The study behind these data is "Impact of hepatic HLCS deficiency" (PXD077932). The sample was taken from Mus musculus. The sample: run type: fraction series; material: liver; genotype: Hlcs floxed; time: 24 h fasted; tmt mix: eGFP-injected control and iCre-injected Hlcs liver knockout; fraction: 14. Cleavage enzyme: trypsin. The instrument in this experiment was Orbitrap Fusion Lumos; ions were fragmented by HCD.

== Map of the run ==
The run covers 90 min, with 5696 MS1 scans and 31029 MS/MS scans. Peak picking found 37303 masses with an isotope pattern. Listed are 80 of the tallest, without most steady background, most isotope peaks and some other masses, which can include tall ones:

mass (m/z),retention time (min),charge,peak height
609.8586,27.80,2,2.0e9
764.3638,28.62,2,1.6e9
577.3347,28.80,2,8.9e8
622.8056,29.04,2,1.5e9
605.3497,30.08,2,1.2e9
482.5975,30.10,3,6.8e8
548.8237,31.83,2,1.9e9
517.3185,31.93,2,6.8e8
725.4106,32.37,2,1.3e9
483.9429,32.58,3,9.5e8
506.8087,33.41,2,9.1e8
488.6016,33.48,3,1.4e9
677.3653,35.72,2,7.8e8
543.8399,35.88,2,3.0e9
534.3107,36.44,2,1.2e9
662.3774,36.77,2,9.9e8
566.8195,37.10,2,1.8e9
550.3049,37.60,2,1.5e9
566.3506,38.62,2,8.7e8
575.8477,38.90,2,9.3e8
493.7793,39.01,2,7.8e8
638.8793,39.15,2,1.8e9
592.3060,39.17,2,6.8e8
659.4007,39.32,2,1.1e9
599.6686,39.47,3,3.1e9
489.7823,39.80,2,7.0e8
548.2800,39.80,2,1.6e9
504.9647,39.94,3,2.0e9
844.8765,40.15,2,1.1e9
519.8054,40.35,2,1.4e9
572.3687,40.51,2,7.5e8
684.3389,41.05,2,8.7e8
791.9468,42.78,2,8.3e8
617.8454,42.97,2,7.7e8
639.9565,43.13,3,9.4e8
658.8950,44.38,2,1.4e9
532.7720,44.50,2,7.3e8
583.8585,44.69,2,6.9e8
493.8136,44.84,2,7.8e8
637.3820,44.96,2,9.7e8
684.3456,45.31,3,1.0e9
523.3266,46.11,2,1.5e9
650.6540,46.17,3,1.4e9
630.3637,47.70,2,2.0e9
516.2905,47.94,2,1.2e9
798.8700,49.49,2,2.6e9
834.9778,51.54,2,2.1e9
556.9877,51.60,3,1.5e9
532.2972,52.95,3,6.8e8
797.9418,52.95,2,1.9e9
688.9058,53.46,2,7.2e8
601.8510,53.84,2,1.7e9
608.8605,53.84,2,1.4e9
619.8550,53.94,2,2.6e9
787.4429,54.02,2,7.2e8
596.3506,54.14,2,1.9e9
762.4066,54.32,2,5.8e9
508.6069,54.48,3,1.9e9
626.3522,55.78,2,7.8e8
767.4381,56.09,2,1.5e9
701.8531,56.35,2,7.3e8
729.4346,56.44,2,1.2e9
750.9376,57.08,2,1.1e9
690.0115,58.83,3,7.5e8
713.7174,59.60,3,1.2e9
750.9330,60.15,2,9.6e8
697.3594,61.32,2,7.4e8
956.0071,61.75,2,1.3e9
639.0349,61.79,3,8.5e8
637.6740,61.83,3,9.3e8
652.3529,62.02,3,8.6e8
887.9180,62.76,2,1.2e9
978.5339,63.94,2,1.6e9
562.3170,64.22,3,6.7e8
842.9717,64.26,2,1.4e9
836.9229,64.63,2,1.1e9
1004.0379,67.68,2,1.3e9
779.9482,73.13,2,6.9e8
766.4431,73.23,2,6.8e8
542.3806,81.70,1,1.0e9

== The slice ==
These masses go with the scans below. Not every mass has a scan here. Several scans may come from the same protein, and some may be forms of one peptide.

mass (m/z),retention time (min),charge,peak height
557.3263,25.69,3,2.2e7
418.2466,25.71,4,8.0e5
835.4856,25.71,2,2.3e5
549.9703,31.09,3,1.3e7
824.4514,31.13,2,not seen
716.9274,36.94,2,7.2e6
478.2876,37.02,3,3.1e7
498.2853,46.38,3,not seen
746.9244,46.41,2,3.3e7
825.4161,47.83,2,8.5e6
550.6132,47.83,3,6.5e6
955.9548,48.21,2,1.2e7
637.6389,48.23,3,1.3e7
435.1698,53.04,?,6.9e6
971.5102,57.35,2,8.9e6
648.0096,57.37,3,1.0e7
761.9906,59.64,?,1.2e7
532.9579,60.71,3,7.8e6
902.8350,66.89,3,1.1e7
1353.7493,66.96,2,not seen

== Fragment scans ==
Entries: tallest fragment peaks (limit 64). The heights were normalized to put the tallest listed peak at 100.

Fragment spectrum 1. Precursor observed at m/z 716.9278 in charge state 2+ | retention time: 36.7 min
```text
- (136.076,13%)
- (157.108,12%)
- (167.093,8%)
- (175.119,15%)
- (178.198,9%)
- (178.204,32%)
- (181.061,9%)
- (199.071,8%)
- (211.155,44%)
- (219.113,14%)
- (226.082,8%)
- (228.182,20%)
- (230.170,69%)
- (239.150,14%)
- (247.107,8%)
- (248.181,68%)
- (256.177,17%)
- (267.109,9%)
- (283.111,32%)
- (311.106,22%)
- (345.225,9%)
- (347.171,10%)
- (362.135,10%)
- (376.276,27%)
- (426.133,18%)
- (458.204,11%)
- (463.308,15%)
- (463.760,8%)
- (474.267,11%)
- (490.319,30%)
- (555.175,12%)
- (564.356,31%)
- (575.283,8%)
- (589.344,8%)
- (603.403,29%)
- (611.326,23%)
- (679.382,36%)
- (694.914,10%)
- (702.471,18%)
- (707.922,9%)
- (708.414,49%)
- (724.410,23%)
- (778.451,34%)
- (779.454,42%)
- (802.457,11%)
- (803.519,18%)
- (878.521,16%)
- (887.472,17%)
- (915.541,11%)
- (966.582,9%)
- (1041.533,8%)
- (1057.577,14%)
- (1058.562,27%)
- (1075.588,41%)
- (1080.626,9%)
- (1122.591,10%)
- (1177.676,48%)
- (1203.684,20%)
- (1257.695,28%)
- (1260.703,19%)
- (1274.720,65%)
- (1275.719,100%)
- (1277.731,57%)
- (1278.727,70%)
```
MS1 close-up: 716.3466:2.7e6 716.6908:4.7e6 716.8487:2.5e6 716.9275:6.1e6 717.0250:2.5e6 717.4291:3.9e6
Peak assignments: 136.076 Imm-Y; 228.182 a2; 230.170 intact tag; 239.150 b2-NH3; 256.177 b2; 376.276 y1; 463.760 b9-NH3 2+; 490.319 y2; 575.283 int(PGGYTV); 589.344 y9 2+; 603.403 y3; 702.471 y4; 707.922 parent-H2O 2+; 708.414 parent-NH3 2+; 803.519 y5; 966.582 y6; 1057.577 b10; 1080.626 y8; 1177.676 y9
Best match: RVPGGYTVINK[TMT6plex] - 99%

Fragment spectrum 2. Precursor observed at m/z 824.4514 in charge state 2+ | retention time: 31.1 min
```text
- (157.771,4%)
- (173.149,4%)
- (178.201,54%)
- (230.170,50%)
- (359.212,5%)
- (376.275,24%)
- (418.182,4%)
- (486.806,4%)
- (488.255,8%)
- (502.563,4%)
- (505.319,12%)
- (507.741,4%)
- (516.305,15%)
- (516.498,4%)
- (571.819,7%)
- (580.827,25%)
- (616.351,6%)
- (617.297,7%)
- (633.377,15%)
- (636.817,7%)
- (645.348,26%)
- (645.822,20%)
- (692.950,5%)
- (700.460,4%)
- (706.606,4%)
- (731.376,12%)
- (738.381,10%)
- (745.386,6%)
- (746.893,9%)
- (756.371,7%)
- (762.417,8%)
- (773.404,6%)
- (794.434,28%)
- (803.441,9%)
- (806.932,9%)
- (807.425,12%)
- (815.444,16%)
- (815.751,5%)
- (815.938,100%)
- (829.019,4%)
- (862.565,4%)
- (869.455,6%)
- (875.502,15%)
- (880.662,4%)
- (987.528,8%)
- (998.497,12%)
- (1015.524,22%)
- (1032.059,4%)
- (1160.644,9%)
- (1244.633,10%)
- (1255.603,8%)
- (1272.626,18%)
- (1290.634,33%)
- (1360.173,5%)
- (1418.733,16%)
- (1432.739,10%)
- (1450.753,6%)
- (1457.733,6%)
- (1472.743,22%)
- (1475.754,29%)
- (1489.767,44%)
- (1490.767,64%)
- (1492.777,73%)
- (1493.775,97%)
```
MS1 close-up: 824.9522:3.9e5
Peak assignments: 230.170 intact tag; 359.212 b1; 376.275 y1; 488.255 b2; 505.319 y2; 516.305 y6 2+; 571.819 y7-H2O 2+; 580.827 y7 2+; 616.351 y3-NH3; 617.297 b3; 633.377 y3; 636.817 b8 2+; 645.348 y8 2+; 745.386 y4-NH3; 756.371 b4-NH3; 762.417 y4; 773.404 b4; 815.444 parent-H2O 2+; 815.938 parent-NH3 2+; 869.455 b5-NH3; 875.502 y5; 987.528 a6; 998.497 b6-NH3; 1015.524 b6; 1160.644 y7; 1244.633 a8; 1255.603 b8-NH3; 1272.626 b8
Best match: [TMT6plex]-EEERLEQEK[TMT6plex] - 99%

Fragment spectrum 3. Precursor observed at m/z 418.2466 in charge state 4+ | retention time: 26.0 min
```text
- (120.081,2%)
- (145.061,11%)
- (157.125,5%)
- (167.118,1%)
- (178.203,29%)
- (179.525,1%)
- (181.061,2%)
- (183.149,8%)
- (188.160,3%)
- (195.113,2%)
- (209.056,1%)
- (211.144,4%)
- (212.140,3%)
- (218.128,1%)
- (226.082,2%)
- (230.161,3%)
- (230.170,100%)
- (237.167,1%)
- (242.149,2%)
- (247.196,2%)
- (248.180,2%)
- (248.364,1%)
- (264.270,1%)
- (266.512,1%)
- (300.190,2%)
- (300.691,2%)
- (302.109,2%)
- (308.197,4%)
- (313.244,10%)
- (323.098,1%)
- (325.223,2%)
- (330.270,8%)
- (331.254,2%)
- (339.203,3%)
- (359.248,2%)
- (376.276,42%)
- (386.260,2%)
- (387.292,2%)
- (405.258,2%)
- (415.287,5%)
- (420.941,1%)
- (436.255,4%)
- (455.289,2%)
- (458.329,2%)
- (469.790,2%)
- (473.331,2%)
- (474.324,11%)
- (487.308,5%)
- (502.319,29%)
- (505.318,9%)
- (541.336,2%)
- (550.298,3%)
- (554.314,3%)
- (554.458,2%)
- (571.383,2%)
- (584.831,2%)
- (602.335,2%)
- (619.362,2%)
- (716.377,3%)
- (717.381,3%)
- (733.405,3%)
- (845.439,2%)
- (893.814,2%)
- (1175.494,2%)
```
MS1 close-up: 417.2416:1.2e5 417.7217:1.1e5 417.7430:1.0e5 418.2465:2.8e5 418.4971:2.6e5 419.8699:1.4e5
Peak assignments: 145.061 b2; 230.170 intact tag; 300.190 b4 2+; 308.197 int(PPL); 339.203 int(PLQ); 359.248 y1-NH3; 376.276 y1; 405.258 b6 2+; 436.255 int(PPLQ); 474.324 a3; 487.308 y2-H2O; 502.319 b3; 505.318 y2; 550.298 int(PPLQN); 584.831 y8 2+; 602.335 y3-NH3; 619.362 y3; 716.377 y4-NH3; 733.405 y4
Best match: SGK[TMT6plex]PPLQNNEK[TMT6plex] - 99%

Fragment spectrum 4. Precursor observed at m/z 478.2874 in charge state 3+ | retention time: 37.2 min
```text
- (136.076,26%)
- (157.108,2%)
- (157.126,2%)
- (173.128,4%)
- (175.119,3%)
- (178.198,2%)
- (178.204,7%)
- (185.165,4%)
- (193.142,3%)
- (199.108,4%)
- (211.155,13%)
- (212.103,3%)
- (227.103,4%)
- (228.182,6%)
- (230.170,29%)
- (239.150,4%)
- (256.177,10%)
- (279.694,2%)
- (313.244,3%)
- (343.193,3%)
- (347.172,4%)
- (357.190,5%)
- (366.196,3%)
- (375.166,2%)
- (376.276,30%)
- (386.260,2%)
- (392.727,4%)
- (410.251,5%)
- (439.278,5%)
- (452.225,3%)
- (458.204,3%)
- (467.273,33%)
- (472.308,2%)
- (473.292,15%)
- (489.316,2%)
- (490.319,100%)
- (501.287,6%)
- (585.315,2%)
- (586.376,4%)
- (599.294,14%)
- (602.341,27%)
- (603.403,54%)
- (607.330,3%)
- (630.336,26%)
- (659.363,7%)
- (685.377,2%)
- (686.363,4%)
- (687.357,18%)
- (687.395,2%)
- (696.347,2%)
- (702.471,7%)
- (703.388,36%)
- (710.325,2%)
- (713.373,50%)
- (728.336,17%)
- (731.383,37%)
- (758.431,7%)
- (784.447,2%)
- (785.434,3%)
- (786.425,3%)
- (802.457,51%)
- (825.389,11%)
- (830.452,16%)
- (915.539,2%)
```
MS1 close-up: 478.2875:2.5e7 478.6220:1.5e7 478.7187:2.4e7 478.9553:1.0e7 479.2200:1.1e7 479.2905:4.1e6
The same neutral mass as scan 1, at another charge and at about the same time. Shared peaks include scan 1's b2, y1, y2, y3 and y4.
Peak assignments: 136.076 Imm-Y; 212.103 int(PGG); 228.182 a2; 230.170 intact tag; 239.150 b2-NH3; 256.177 b2; 357.190 b7-H2O 2+; 366.196 b7 2+; 375.166 int(PGGY); 376.276 y1; 410.251 b4; 439.278 a5; 467.273 b5; 472.308 y2-H2O; 473.292 y2-NH3; 490.319 y2; 586.376 y3-NH3; 602.341 a6; 603.403 y3; 630.336 b6; 702.471 y4; 703.388 a7; 713.373 b7-H2O; 731.383 b7; 802.457 a8; 830.452 b8
Best match: RVPGGYTVINK[TMT6plex] - 99%

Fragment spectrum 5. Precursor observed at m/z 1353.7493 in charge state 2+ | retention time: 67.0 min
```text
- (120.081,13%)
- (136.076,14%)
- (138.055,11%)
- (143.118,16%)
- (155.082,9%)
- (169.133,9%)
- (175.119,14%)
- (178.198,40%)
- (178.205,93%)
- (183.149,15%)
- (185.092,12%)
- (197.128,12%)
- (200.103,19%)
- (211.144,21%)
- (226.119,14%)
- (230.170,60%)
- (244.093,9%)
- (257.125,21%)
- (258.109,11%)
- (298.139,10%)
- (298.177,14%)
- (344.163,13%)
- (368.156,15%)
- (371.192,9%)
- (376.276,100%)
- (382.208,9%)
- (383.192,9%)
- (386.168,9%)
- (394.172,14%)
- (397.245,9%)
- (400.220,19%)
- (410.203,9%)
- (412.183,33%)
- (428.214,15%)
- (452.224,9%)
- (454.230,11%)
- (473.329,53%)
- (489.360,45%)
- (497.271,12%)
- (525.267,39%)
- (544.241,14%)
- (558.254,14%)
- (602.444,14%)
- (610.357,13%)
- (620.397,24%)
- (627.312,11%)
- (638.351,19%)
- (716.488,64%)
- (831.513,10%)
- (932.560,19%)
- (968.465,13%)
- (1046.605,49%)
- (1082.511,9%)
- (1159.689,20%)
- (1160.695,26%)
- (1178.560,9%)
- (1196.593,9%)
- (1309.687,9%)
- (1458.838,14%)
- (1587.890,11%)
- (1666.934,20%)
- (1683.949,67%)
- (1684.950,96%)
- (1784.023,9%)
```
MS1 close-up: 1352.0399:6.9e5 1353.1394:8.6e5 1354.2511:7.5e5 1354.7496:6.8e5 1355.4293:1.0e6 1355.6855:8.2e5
Peak assignments: 143.118 a2; 226.119 int(PGA); 230.170 intact tag; 257.125 int(GAQ); 258.109 int(EGA); 298.177 int(SPL); 371.192 int(IEGA); 376.276 y1; 386.168 int(EGAQ); 397.245 int(SPLV); 400.220 a5; 410.203 b5-H2O; 412.183 int(PGAGE); 428.214 b5; 489.360 y2; 525.267 int(PGAGEI); 602.444 y3; 627.312 b7; 716.488 y4; 831.513 y5; 932.560 y6; 1046.605 y7; 1159.689 y8; 1160.695 y8 iso1; 1458.838 y11; 1666.934 y14-NH3; 1683.949 y14; 1684.950 y14 iso1
Best match: GIEGAQASPLVPGAGEIINTDNIIK[TMT6plex] - 98%

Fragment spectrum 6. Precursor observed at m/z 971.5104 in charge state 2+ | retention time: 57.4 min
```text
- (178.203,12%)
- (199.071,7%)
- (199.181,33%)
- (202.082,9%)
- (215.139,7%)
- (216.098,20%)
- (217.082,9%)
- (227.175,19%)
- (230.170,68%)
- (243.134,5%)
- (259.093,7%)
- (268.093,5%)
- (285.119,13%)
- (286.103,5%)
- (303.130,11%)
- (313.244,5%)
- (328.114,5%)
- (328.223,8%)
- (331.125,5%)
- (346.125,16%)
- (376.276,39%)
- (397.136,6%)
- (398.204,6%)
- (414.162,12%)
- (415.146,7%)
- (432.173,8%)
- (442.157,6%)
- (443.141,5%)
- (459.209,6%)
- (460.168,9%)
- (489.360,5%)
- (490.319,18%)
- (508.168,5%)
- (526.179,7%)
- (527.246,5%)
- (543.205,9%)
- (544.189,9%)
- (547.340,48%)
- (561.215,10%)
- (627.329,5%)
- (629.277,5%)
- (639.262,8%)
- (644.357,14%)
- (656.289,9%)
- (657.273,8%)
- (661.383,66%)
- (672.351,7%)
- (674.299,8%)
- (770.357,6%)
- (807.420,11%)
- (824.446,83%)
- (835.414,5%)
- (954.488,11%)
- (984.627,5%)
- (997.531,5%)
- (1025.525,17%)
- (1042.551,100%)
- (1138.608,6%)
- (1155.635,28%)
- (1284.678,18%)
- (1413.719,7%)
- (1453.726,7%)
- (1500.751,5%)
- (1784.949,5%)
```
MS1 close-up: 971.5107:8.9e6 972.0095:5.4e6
Peak assignments: 199.071 int(SE-H2O); 199.181 a2; 202.082 int(NS); 215.139 int(IT); 216.098 int(TN); 217.082 int(SE); 227.175 b2; 230.170 intact tag; 243.134 int(EI); 259.093 int(EE); 285.119 int(TNS-H2O); 303.130 int(TNS); 328.114 int(SEE-H2O); 328.223 b3; 331.125 int(NSE); 346.125 int(SEE); 376.276 y1; 432.173 int(TNSE); 459.209 int(SEEI); 460.168 int(NSEE); 490.319 y2; 547.340 y3; 644.357 y4-NH3; 661.383 y4; 770.357 b7-NH3; 807.420 y5-NH3; 824.446 y5; 1025.525 y7-NH3; 1042.551 y7; 1138.608 y8-NH3; 1155.635 y8; 1284.678 y9; 1413.719 y10; 1500.751 y11
Best match: LITNSEEIAFYNGNK[TMT6plex] - 99%

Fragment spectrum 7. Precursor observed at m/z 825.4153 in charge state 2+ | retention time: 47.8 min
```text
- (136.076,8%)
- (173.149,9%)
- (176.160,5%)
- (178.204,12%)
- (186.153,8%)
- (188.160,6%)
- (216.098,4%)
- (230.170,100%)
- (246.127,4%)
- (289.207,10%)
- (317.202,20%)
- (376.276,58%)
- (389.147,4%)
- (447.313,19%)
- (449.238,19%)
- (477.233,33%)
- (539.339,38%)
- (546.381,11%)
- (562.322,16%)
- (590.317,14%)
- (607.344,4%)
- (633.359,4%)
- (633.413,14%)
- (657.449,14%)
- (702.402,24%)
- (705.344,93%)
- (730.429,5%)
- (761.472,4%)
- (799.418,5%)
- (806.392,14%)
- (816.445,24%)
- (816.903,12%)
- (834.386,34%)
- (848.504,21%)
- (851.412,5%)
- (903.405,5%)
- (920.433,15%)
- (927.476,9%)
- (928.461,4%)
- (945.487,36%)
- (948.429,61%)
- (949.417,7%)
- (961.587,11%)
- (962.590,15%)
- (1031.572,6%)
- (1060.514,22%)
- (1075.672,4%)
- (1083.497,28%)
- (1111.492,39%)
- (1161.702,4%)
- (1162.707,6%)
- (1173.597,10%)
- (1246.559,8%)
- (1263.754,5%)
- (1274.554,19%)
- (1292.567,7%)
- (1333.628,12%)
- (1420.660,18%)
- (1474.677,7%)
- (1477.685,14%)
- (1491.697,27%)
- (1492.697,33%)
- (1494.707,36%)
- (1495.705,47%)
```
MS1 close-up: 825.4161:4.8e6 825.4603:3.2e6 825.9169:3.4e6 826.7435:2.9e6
Peak assignments: 136.076 Imm-Y; 230.170 intact tag; 289.207 a1; 317.202 b1; 376.276 y1; 389.147 int(C[Carbamidomethyl]LD); 449.238 a2; 477.233 b2; 539.339 y2; 562.322 a3; 590.317 b3; 702.402 y3; 705.344 b4; 799.418 y4-NH3; 806.392 a5; 816.445 y4; 816.903 parent-NH3 2+; 834.386 b5; 920.433 a6; 927.476 y5-H2O; 928.461 y5-NH3; 945.487 y5; 948.429 b6; 1060.514 y6; 1083.497 a7; 1111.492 b7; 1173.597 y7; 1246.559 a8; 1274.554 b8; 1333.628 y8
Best match: [TMT6plex]-SC[Carbamidomethyl]LDENYYK[TMT6plex] - 99%

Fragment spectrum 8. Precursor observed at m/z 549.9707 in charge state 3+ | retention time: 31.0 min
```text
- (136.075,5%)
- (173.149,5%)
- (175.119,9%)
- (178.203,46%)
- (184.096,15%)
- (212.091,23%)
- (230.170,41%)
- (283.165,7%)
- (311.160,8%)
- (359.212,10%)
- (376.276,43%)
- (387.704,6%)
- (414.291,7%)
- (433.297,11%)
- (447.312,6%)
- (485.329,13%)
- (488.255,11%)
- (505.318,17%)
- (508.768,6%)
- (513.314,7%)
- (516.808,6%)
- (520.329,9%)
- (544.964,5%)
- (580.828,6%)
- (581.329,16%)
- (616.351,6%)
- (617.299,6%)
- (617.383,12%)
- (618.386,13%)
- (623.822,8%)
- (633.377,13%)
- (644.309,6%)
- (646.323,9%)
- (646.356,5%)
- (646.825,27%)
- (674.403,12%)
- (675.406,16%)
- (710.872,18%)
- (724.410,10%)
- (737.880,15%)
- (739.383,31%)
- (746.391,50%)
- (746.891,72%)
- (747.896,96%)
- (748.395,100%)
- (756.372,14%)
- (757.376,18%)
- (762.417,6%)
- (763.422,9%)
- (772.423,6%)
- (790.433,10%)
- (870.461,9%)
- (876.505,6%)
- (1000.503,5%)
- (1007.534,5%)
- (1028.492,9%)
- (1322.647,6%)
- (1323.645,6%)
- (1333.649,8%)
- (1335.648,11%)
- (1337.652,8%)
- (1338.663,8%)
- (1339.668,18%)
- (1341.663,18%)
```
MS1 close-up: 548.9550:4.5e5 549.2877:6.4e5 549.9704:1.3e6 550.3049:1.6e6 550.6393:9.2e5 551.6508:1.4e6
Same neutral mass as scan 2, at another charge and at about the same time. Shared peaks include that scan's b1, b2, b3, y1, y2, y3, y4 and y7 2+.
Peak assignments: 230.170 intact tag; 359.212 b1; 376.276 y1; 488.255 b2; 505.318 y2; 580.828 y7 2+; 616.351 y3-NH3; 617.299 b3; 633.377 y3; 756.372 b4-NH3; 762.417 y4
Best match: [TMT6plex]-EEERLEQEK[TMT6plex] - 90%

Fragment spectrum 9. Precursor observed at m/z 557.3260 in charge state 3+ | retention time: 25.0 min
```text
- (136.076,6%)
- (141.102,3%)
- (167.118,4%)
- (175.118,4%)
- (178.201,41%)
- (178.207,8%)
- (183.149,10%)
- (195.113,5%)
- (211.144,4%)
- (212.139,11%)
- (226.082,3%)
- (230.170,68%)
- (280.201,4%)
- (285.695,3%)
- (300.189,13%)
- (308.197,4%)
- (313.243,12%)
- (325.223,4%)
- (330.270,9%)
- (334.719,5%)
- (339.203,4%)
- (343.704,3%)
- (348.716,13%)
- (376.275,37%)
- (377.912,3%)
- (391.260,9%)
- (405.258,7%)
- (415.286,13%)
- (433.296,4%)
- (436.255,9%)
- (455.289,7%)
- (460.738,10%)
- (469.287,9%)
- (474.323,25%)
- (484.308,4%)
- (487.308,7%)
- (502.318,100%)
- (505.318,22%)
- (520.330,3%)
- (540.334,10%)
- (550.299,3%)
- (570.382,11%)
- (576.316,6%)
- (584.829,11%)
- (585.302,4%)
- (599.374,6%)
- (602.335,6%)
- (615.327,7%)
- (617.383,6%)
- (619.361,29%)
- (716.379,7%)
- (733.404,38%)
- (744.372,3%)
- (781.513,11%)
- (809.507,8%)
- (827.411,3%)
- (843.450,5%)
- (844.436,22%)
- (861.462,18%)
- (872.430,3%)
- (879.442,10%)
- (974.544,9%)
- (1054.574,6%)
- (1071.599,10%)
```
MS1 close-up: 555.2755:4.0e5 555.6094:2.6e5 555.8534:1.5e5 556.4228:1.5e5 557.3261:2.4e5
The same neutral mass as scan 3, in a different charge state. Shared peaks include that scan's b3, b4 2+, b6 2+, y1, y2, y3, y4 and y8 2+.
Peak assignments: 167.118 int(PP-CO); 183.149 int(PL-CO); 195.113 int(PP); 211.144 int(PL); 230.170 intact tag; 300.189 b4 2+; 308.197 int(PPL); 339.203 int(PLQ); 348.716 b5 2+; 376.275 y1; 405.258 b6 2+; 415.286 int(GK[TMT6plex]); 436.255 int(PPLQ); 469.287 b7 2+; 474.323 a3; 484.308 b3-H2O; 487.308 y2-H2O; 502.318 b3; 505.318 y2; 550.299 int(PPLQN); 576.316 y8-NH3 2+; 584.829 y8 2+; 599.374 b4; 602.335 y3-NH3; 619.361 y3; 716.379 y4-NH3; 733.404 y4; 781.513 a6; 809.507 b6; 843.450 y5-H2O; 844.436 y5-NH3; 861.462 y5; 974.544 y6; 1054.574 y7-NH3; 1071.599 y7
Best match: SGK[TMT6plex]PPLQNNEK[TMT6plex] - 99%

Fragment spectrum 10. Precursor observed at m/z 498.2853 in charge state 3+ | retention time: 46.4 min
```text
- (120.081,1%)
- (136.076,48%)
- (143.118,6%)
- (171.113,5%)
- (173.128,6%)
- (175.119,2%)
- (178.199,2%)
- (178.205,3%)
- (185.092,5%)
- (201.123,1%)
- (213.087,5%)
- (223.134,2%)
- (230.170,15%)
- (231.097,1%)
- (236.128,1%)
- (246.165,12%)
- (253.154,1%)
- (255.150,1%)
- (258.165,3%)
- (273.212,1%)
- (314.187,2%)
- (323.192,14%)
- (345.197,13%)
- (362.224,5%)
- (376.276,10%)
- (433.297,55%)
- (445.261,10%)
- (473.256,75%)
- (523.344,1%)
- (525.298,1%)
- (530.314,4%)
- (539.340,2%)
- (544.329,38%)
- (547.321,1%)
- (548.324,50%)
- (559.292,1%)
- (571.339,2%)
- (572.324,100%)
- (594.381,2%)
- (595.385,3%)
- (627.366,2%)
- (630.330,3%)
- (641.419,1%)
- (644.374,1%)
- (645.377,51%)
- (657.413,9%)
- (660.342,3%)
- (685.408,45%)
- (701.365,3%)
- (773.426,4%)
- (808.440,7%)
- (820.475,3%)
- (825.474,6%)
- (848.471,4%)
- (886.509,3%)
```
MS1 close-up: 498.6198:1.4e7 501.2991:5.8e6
Peak assignments: 136.076 Imm-Y; 185.092 int(PD-CO); 213.087 int(PD); 230.170 intact tag; 314.187 y4-H2O 2+; 323.192 y4 2+; 345.197 b1; 376.276 y1; 433.297 y2; 445.261 a2; 473.256 b2; 530.314 y3-H2O; 544.329 a3; 548.324 y3; 572.324 b3; 627.366 y4-H2O; 645.377 y4; 657.413 a4; 685.408 b4; 808.440 y5; 820.475 a5; 848.471 b5
Best match: [TMT6plex]-DQVIYPDGK[TMT6plex] - 99%

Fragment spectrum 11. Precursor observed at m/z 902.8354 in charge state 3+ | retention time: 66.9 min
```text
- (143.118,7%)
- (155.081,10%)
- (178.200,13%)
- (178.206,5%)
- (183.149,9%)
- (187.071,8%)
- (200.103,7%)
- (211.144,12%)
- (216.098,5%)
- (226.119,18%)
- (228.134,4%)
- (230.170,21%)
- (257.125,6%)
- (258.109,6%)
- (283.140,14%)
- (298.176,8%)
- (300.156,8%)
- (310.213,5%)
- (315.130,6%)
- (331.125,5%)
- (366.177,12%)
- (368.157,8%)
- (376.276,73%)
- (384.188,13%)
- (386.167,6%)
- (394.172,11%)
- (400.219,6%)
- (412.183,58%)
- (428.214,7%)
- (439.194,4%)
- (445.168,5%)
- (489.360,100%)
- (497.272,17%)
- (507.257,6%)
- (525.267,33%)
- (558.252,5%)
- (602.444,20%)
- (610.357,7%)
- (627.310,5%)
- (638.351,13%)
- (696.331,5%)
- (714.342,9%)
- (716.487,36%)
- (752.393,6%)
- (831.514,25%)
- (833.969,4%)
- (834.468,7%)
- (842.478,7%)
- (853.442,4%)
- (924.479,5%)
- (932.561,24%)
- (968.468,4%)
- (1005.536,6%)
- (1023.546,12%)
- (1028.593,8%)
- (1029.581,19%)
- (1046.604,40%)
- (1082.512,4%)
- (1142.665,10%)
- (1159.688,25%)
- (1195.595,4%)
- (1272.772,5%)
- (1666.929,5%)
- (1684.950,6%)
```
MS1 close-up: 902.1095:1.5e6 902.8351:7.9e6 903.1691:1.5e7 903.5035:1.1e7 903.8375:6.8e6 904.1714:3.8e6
The same neutral mass as scan 5, in a different charge state and at about the same time. Recurring here: that scan's y1, y2, y3, y4, y5, y6, y7 and y8.
Peak assignments: 143.118 a2; 155.081 int(PG); 183.149 int(PL-CO); 187.071 int(EG); 200.103 int(AQ); 211.144 int(PL); 216.098 int(NT); 226.119 int(PGA); 228.134 int(IN); 230.170 intact tag; 257.125 int(GAQ); 258.109 int(EGA); 283.140 int(PGAG); 298.176 int(SPL); 300.156 b3; 310.213 int(PLV); 315.130 int(GAGE); 331.125 int(NTD); 376.276 y1; 384.188 int(QASP); 386.167 int(EGAQ); 400.219 a5; 412.183 int(PGAGE); 428.214 b5; 445.168 int(NTDN); 489.360 y2; 525.267 int(PGAGEI); 602.444 y3; 627.310 b7; 696.331 b8-H2O; 714.342 b8; 716.487 y4; 831.514 y5; 833.969 y14-NH3 2+; 834.468 y14-NH3 2+ iso1; 842.478 y14 2+; 924.479 b10; 932.561 y6; 1005.536 b11-H2O; 1023.546 b11; 1028.593 y7-H2O; 1029.581 y7-NH3; 1046.604 y7; 1142.665 y8-NH3; 1159.688 y8; 1272.772 y9; 1666.929 y14-NH3
Best match: GIEGAQASPLVPGAGEIINTDNIIK[TMT6plex] - 99%

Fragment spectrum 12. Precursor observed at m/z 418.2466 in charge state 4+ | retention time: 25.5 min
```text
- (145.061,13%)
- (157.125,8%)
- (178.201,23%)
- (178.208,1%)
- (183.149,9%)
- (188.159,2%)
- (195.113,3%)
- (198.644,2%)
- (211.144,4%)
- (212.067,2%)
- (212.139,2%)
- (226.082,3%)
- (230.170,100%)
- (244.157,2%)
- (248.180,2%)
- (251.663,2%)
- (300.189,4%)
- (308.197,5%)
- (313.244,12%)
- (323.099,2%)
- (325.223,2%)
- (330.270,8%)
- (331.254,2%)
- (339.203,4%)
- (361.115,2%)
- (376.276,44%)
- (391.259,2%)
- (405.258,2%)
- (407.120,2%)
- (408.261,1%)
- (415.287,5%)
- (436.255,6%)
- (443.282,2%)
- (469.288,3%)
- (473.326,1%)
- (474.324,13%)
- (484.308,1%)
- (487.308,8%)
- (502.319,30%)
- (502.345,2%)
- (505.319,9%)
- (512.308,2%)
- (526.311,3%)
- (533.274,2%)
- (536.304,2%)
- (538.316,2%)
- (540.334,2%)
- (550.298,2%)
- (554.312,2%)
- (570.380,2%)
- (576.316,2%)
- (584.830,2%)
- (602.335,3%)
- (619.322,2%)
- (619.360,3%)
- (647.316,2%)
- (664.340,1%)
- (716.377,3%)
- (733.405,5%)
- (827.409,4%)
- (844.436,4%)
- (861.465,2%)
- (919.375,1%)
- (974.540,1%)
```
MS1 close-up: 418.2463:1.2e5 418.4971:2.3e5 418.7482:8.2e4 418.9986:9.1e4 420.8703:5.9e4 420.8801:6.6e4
Same precursor as scan 3. Shared peaks include scan 3's b3, b4 2+, b6 2+, y1, y2, y3, y4 and y8 2+.
Peak assignments: 145.061 b2; 230.170 intact tag; 244.157 y2-H2O 2+; 251.663 b3 2+; 300.189 b4 2+; 308.197 int(PPL); 339.203 int(PLQ); 376.276 y1; 405.258 b6 2+; 436.255 int(PPLQ); 469.288 b7 2+; 474.324 a3; 484.308 b3-H2O; 487.308 y2-H2O; 502.319 b3; 505.319 y2; 526.311 b8 2+; 536.304 y7 2+; 550.298 int(PPLQN); 576.316 y8-NH3 2+; 584.830 y8 2+; 602.335 y3-NH3; 619.360 y3; 664.340 int(PPLQNN); 716.377 y4-NH3; 733.405 y4; 844.436 y5-NH3; 861.465 y5; 974.540 y6
Best match: SGK[TMT6plex]PPLQNNEK[TMT6plex] - 99%

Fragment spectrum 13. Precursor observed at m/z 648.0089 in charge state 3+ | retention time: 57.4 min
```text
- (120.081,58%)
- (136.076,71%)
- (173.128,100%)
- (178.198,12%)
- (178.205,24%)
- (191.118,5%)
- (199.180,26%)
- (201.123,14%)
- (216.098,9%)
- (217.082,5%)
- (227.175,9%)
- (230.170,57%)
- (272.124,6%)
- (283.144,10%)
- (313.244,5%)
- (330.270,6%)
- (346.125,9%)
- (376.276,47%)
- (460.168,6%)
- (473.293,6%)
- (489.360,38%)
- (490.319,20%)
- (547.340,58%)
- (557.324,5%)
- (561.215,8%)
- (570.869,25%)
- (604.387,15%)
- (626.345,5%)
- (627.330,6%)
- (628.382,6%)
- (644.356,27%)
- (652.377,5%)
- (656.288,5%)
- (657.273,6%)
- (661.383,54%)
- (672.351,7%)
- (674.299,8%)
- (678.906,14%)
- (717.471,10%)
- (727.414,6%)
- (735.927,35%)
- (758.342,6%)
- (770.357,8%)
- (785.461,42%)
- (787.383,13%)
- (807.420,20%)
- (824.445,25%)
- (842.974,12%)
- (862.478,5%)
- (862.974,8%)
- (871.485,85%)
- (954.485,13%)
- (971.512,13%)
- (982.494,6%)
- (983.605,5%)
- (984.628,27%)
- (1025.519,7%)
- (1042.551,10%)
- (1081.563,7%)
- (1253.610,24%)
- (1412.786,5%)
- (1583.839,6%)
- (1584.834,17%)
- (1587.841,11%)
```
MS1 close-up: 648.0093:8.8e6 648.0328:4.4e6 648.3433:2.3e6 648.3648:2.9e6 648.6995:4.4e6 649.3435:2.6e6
Same neutral mass as scan 6, in a different charge state and at about the same time. Shared peaks include scan 6's b2, y1, y2, y3, y4, y5 and y7.
Peak assignments: 120.081 Imm-F; 136.076 Imm-Y; 199.180 a2; 227.175 b2; 230.170 intact tag; 346.125 int(SEE); 376.276 y1; 460.168 int(NSEE); 473.293 y2-NH3; 490.319 y2; 547.340 y3; 644.356 y4-NH3; 661.383 y4; 770.357 b7-NH3; 787.383 b7; 807.420 y5-NH3; 824.445 y5; 954.485 b9-NH3; 971.512 b9; 1025.519 y7-NH3; 1042.551 y7
Best match: LITNSEEIAFYNGNK[TMT6plex] - 99%

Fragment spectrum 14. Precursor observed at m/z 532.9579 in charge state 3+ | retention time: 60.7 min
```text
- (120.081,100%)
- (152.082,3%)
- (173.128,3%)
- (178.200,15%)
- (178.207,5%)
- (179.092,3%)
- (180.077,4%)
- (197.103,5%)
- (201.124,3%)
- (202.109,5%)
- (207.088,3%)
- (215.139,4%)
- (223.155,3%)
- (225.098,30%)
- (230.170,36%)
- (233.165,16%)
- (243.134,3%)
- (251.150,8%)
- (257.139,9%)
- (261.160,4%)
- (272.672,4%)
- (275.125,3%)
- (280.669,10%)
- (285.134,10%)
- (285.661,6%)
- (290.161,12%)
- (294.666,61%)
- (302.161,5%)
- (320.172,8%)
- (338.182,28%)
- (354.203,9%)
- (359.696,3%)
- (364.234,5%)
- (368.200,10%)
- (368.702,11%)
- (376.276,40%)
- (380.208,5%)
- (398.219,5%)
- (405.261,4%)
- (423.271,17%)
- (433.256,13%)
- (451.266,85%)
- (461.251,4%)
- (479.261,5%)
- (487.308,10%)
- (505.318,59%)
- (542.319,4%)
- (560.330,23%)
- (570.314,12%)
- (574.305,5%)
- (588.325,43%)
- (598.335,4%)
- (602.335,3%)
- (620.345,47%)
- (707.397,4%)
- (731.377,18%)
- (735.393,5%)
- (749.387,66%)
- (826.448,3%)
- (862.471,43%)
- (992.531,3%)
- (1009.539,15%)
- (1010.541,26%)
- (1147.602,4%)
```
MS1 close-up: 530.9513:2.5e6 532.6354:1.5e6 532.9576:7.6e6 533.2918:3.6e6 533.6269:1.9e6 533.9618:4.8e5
Peak assignments: 120.081 Imm-F; 173.128 int(SL-CO); 197.103 a2; 201.124 int(SL); 207.088 b2-H2O; 215.139 int(LE-CO); 223.155 int(LH-CO); 225.098 b2; 230.170 intact tag; 233.165 int(FL-CO); 243.134 int(LE); 251.150 int(LH); 257.139 int(HF-CO); 261.160 int(FL); 285.134 int(HF); 285.661 b5-H2O 2+; 294.666 b5 2+; 302.161 y3-NH3 2+; 320.172 b3-H2O; 338.182 b3; 364.234 int(LLH); 368.200 b6 2+; 376.276 y1; 398.219 int(LHF); 423.271 a4; 433.256 b4-H2O; 451.266 b4; 487.308 y2-H2O; 505.318 y2; 560.330 a5; 570.314 b5-H2O; 588.325 b5; 602.335 y3-H2O; 620.345 y3; 707.397 a6; 731.377 y4-H2O; 735.393 b6; 749.387 y4; 862.471 y5; 1009.539 y6
Best match: HSLLHFLEDEK[TMT6plex] - 99%

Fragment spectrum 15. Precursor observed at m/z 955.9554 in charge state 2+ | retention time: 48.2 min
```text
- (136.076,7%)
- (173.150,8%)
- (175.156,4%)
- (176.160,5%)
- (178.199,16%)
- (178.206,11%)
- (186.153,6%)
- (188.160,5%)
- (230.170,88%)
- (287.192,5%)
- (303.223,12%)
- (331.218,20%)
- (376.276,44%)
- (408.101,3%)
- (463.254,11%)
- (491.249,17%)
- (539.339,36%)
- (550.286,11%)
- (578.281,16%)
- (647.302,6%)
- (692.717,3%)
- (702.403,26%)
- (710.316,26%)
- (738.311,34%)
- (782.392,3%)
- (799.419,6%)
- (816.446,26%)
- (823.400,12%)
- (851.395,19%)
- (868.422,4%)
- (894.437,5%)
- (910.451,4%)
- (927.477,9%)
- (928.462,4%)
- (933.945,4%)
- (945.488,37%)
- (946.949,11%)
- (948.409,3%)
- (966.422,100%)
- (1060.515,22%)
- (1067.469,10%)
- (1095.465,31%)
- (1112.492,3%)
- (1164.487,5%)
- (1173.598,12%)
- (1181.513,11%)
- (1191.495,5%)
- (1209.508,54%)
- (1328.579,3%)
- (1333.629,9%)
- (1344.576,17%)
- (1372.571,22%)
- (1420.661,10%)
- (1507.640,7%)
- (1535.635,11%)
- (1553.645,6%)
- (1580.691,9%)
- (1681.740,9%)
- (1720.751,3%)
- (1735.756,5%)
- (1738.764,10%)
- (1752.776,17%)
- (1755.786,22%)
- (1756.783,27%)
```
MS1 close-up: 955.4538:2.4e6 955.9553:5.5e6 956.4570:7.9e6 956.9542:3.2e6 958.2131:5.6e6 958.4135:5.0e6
Relative to scan 7, the neutral mass is about 261.08 Da heavier. The peaks in common include scan 7's y1, y2, y3, y4, y5, y6, y7 and y8. Shifted by that mass: scan 7's b1 to 578.281 (b3 here), b2 to 738.311 (b4 here), b3 to 851.395 (b5 here), b4 to 966.422 (b6 here), b5 to 1095.465 (b7 here).
Peak assignments: 136.076 Imm-Y; 230.170 intact tag; 303.223 a1; 331.218 b1; 376.276 y1; 408.101 int(C[Carbamidomethyl]SC[Carbamidomethyl]); 463.254 a2; 491.249 b2; 539.339 y2; 550.286 a3; 578.281 b3; 702.403 y3; 710.316 a4; 738.311 b4; 799.419 y4-NH3; 816.446 y4; 823.400 a5; 851.395 b5; 927.477 y5-H2O; 928.462 y5-NH3; 945.488 y5; 946.949 parent-H2O 2+; 948.409 b6-H2O; 966.422 b6; 1060.515 y6; 1067.469 a7; 1095.465 b7; 1173.598 y7; 1181.513 a8; 1191.495 b8-H2O; 1209.508 b8; 1333.629 y8; 1344.576 a9; 1372.571 b9; 1420.661 y9; 1507.640 a10; 1535.635 b10; 1580.691 y10
Best match: [TMT6plex]-TC[Carbamidomethyl]SC[Carbamidomethyl]LDENYYK[TMT6plex] - 99%

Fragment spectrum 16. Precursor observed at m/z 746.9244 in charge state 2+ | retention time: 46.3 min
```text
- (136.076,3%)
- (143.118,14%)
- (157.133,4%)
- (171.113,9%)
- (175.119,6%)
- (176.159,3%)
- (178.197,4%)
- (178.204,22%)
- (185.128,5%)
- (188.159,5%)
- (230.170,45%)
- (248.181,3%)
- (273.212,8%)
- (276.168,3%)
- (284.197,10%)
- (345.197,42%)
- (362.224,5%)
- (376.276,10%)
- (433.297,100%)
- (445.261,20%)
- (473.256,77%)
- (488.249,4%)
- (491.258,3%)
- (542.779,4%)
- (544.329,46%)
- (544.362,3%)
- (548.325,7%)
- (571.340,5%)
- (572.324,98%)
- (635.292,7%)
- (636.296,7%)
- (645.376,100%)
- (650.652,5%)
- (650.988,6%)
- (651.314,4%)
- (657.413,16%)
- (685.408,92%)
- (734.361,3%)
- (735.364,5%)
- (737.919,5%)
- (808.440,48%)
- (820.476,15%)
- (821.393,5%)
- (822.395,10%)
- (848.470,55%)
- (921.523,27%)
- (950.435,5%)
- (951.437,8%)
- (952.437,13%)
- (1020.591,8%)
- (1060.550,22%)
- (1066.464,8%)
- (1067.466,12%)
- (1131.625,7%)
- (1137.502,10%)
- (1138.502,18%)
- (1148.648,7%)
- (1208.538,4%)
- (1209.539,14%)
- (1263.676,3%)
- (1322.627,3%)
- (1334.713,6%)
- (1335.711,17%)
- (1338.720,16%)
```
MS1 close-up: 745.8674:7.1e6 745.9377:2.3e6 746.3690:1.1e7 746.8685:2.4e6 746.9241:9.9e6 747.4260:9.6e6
The same neutral mass as scan 10, in a different charge state and at about the same time. Recurring here: that scan's b3, b4, b5, y1, y2, y3, y4 and y5.
Peak assignments: 136.076 Imm-Y; 230.170 intact tag; 345.197 b1; 376.276 y1; 433.297 y2; 445.261 a2; 473.256 b2; 544.329 a3; 548.325 y3; 572.324 b3; 645.376 y4; 657.413 a4; 685.408 b4; 737.919 parent-H2O 2+; 808.440 y5; 820.476 a5; 848.470 b5; 921.523 y6; 1020.591 y7; 1060.550 b7; 1131.625 y8-NH3; 1148.648 y8
Best match: [TMT6plex]-DQVIYPDGK[TMT6plex] - 99%

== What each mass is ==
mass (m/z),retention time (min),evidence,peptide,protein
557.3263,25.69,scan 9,SGK[TMT6plex]PPLQNNEK[TMT6plex],Abcd3
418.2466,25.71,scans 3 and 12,SGK[TMT6plex]PPLQNNEK[TMT6plex],Abcd3
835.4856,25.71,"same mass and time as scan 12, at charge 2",SGK[TMT6plex]PPLQNNEK[TMT6plex],Abcd3
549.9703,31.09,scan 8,[TMT6plex]-EEERLEQEK[TMT6plex],Eif5b
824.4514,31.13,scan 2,[TMT6plex]-EEERLEQEK[TMT6plex],Eif5b
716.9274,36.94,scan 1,RVPGGYTVINK[TMT6plex],Hgd
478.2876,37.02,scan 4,RVPGGYTVINK[TMT6plex],Hgd
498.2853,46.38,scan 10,[TMT6plex]-DQVIYPDGK[TMT6plex],Abcd3
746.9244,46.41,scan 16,[TMT6plex]-DQVIYPDGK[TMT6plex],Abcd3
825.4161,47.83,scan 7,[TMT6plex]-SC[Carbamidomethyl]LDENYYK[TMT6plex],Hgd
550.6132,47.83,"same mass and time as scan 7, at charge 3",[TMT6plex]-SC[Carbamidomethyl]LDENYYK[TMT6plex],Hgd
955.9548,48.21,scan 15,[TMT6plex]-TC[Carbamidomethyl]SC[Carbamidomethyl]LDENYYK[TMT6plex],Hgd
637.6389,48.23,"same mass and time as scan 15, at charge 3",[TMT6plex]-TC[Carbamidomethyl]SC[Carbamidomethyl]LDENYYK[TMT6plex],Hgd
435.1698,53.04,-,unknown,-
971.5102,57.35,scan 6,LITNSEEIAFYNGNK[TMT6plex],Abcd3
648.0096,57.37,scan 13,LITNSEEIAFYNGNK[TMT6plex],Abcd3
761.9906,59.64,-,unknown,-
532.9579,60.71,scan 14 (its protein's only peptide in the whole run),HSLLHFLEDEK[TMT6plex],Sec63 (rests on one peptide)
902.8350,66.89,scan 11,GIEGAQASPLVPGAGEIINTDNIIK[TMT6plex],Abcd3
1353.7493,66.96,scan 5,GIEGAQASPLVPGAGEIINTDNIIK[TMT6plex],Abcd3

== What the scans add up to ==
- Scans 1, 4, 7 and 15: 3 peptides of Homogentisate 1,2-dioxygenase (Hgd, O09173). These scans cover residues 238-248 and 415-425 of its 445 residues.
- Scans 3, 5, 6, 9, 10, 11, 12, 13 and 16: 4 peptides of ATP-binding cassette sub-family D member 3 (Abcd3, P55096). These scans cover residues 40-50, 272-286, 417-441 and 521-529 of its 659 residues.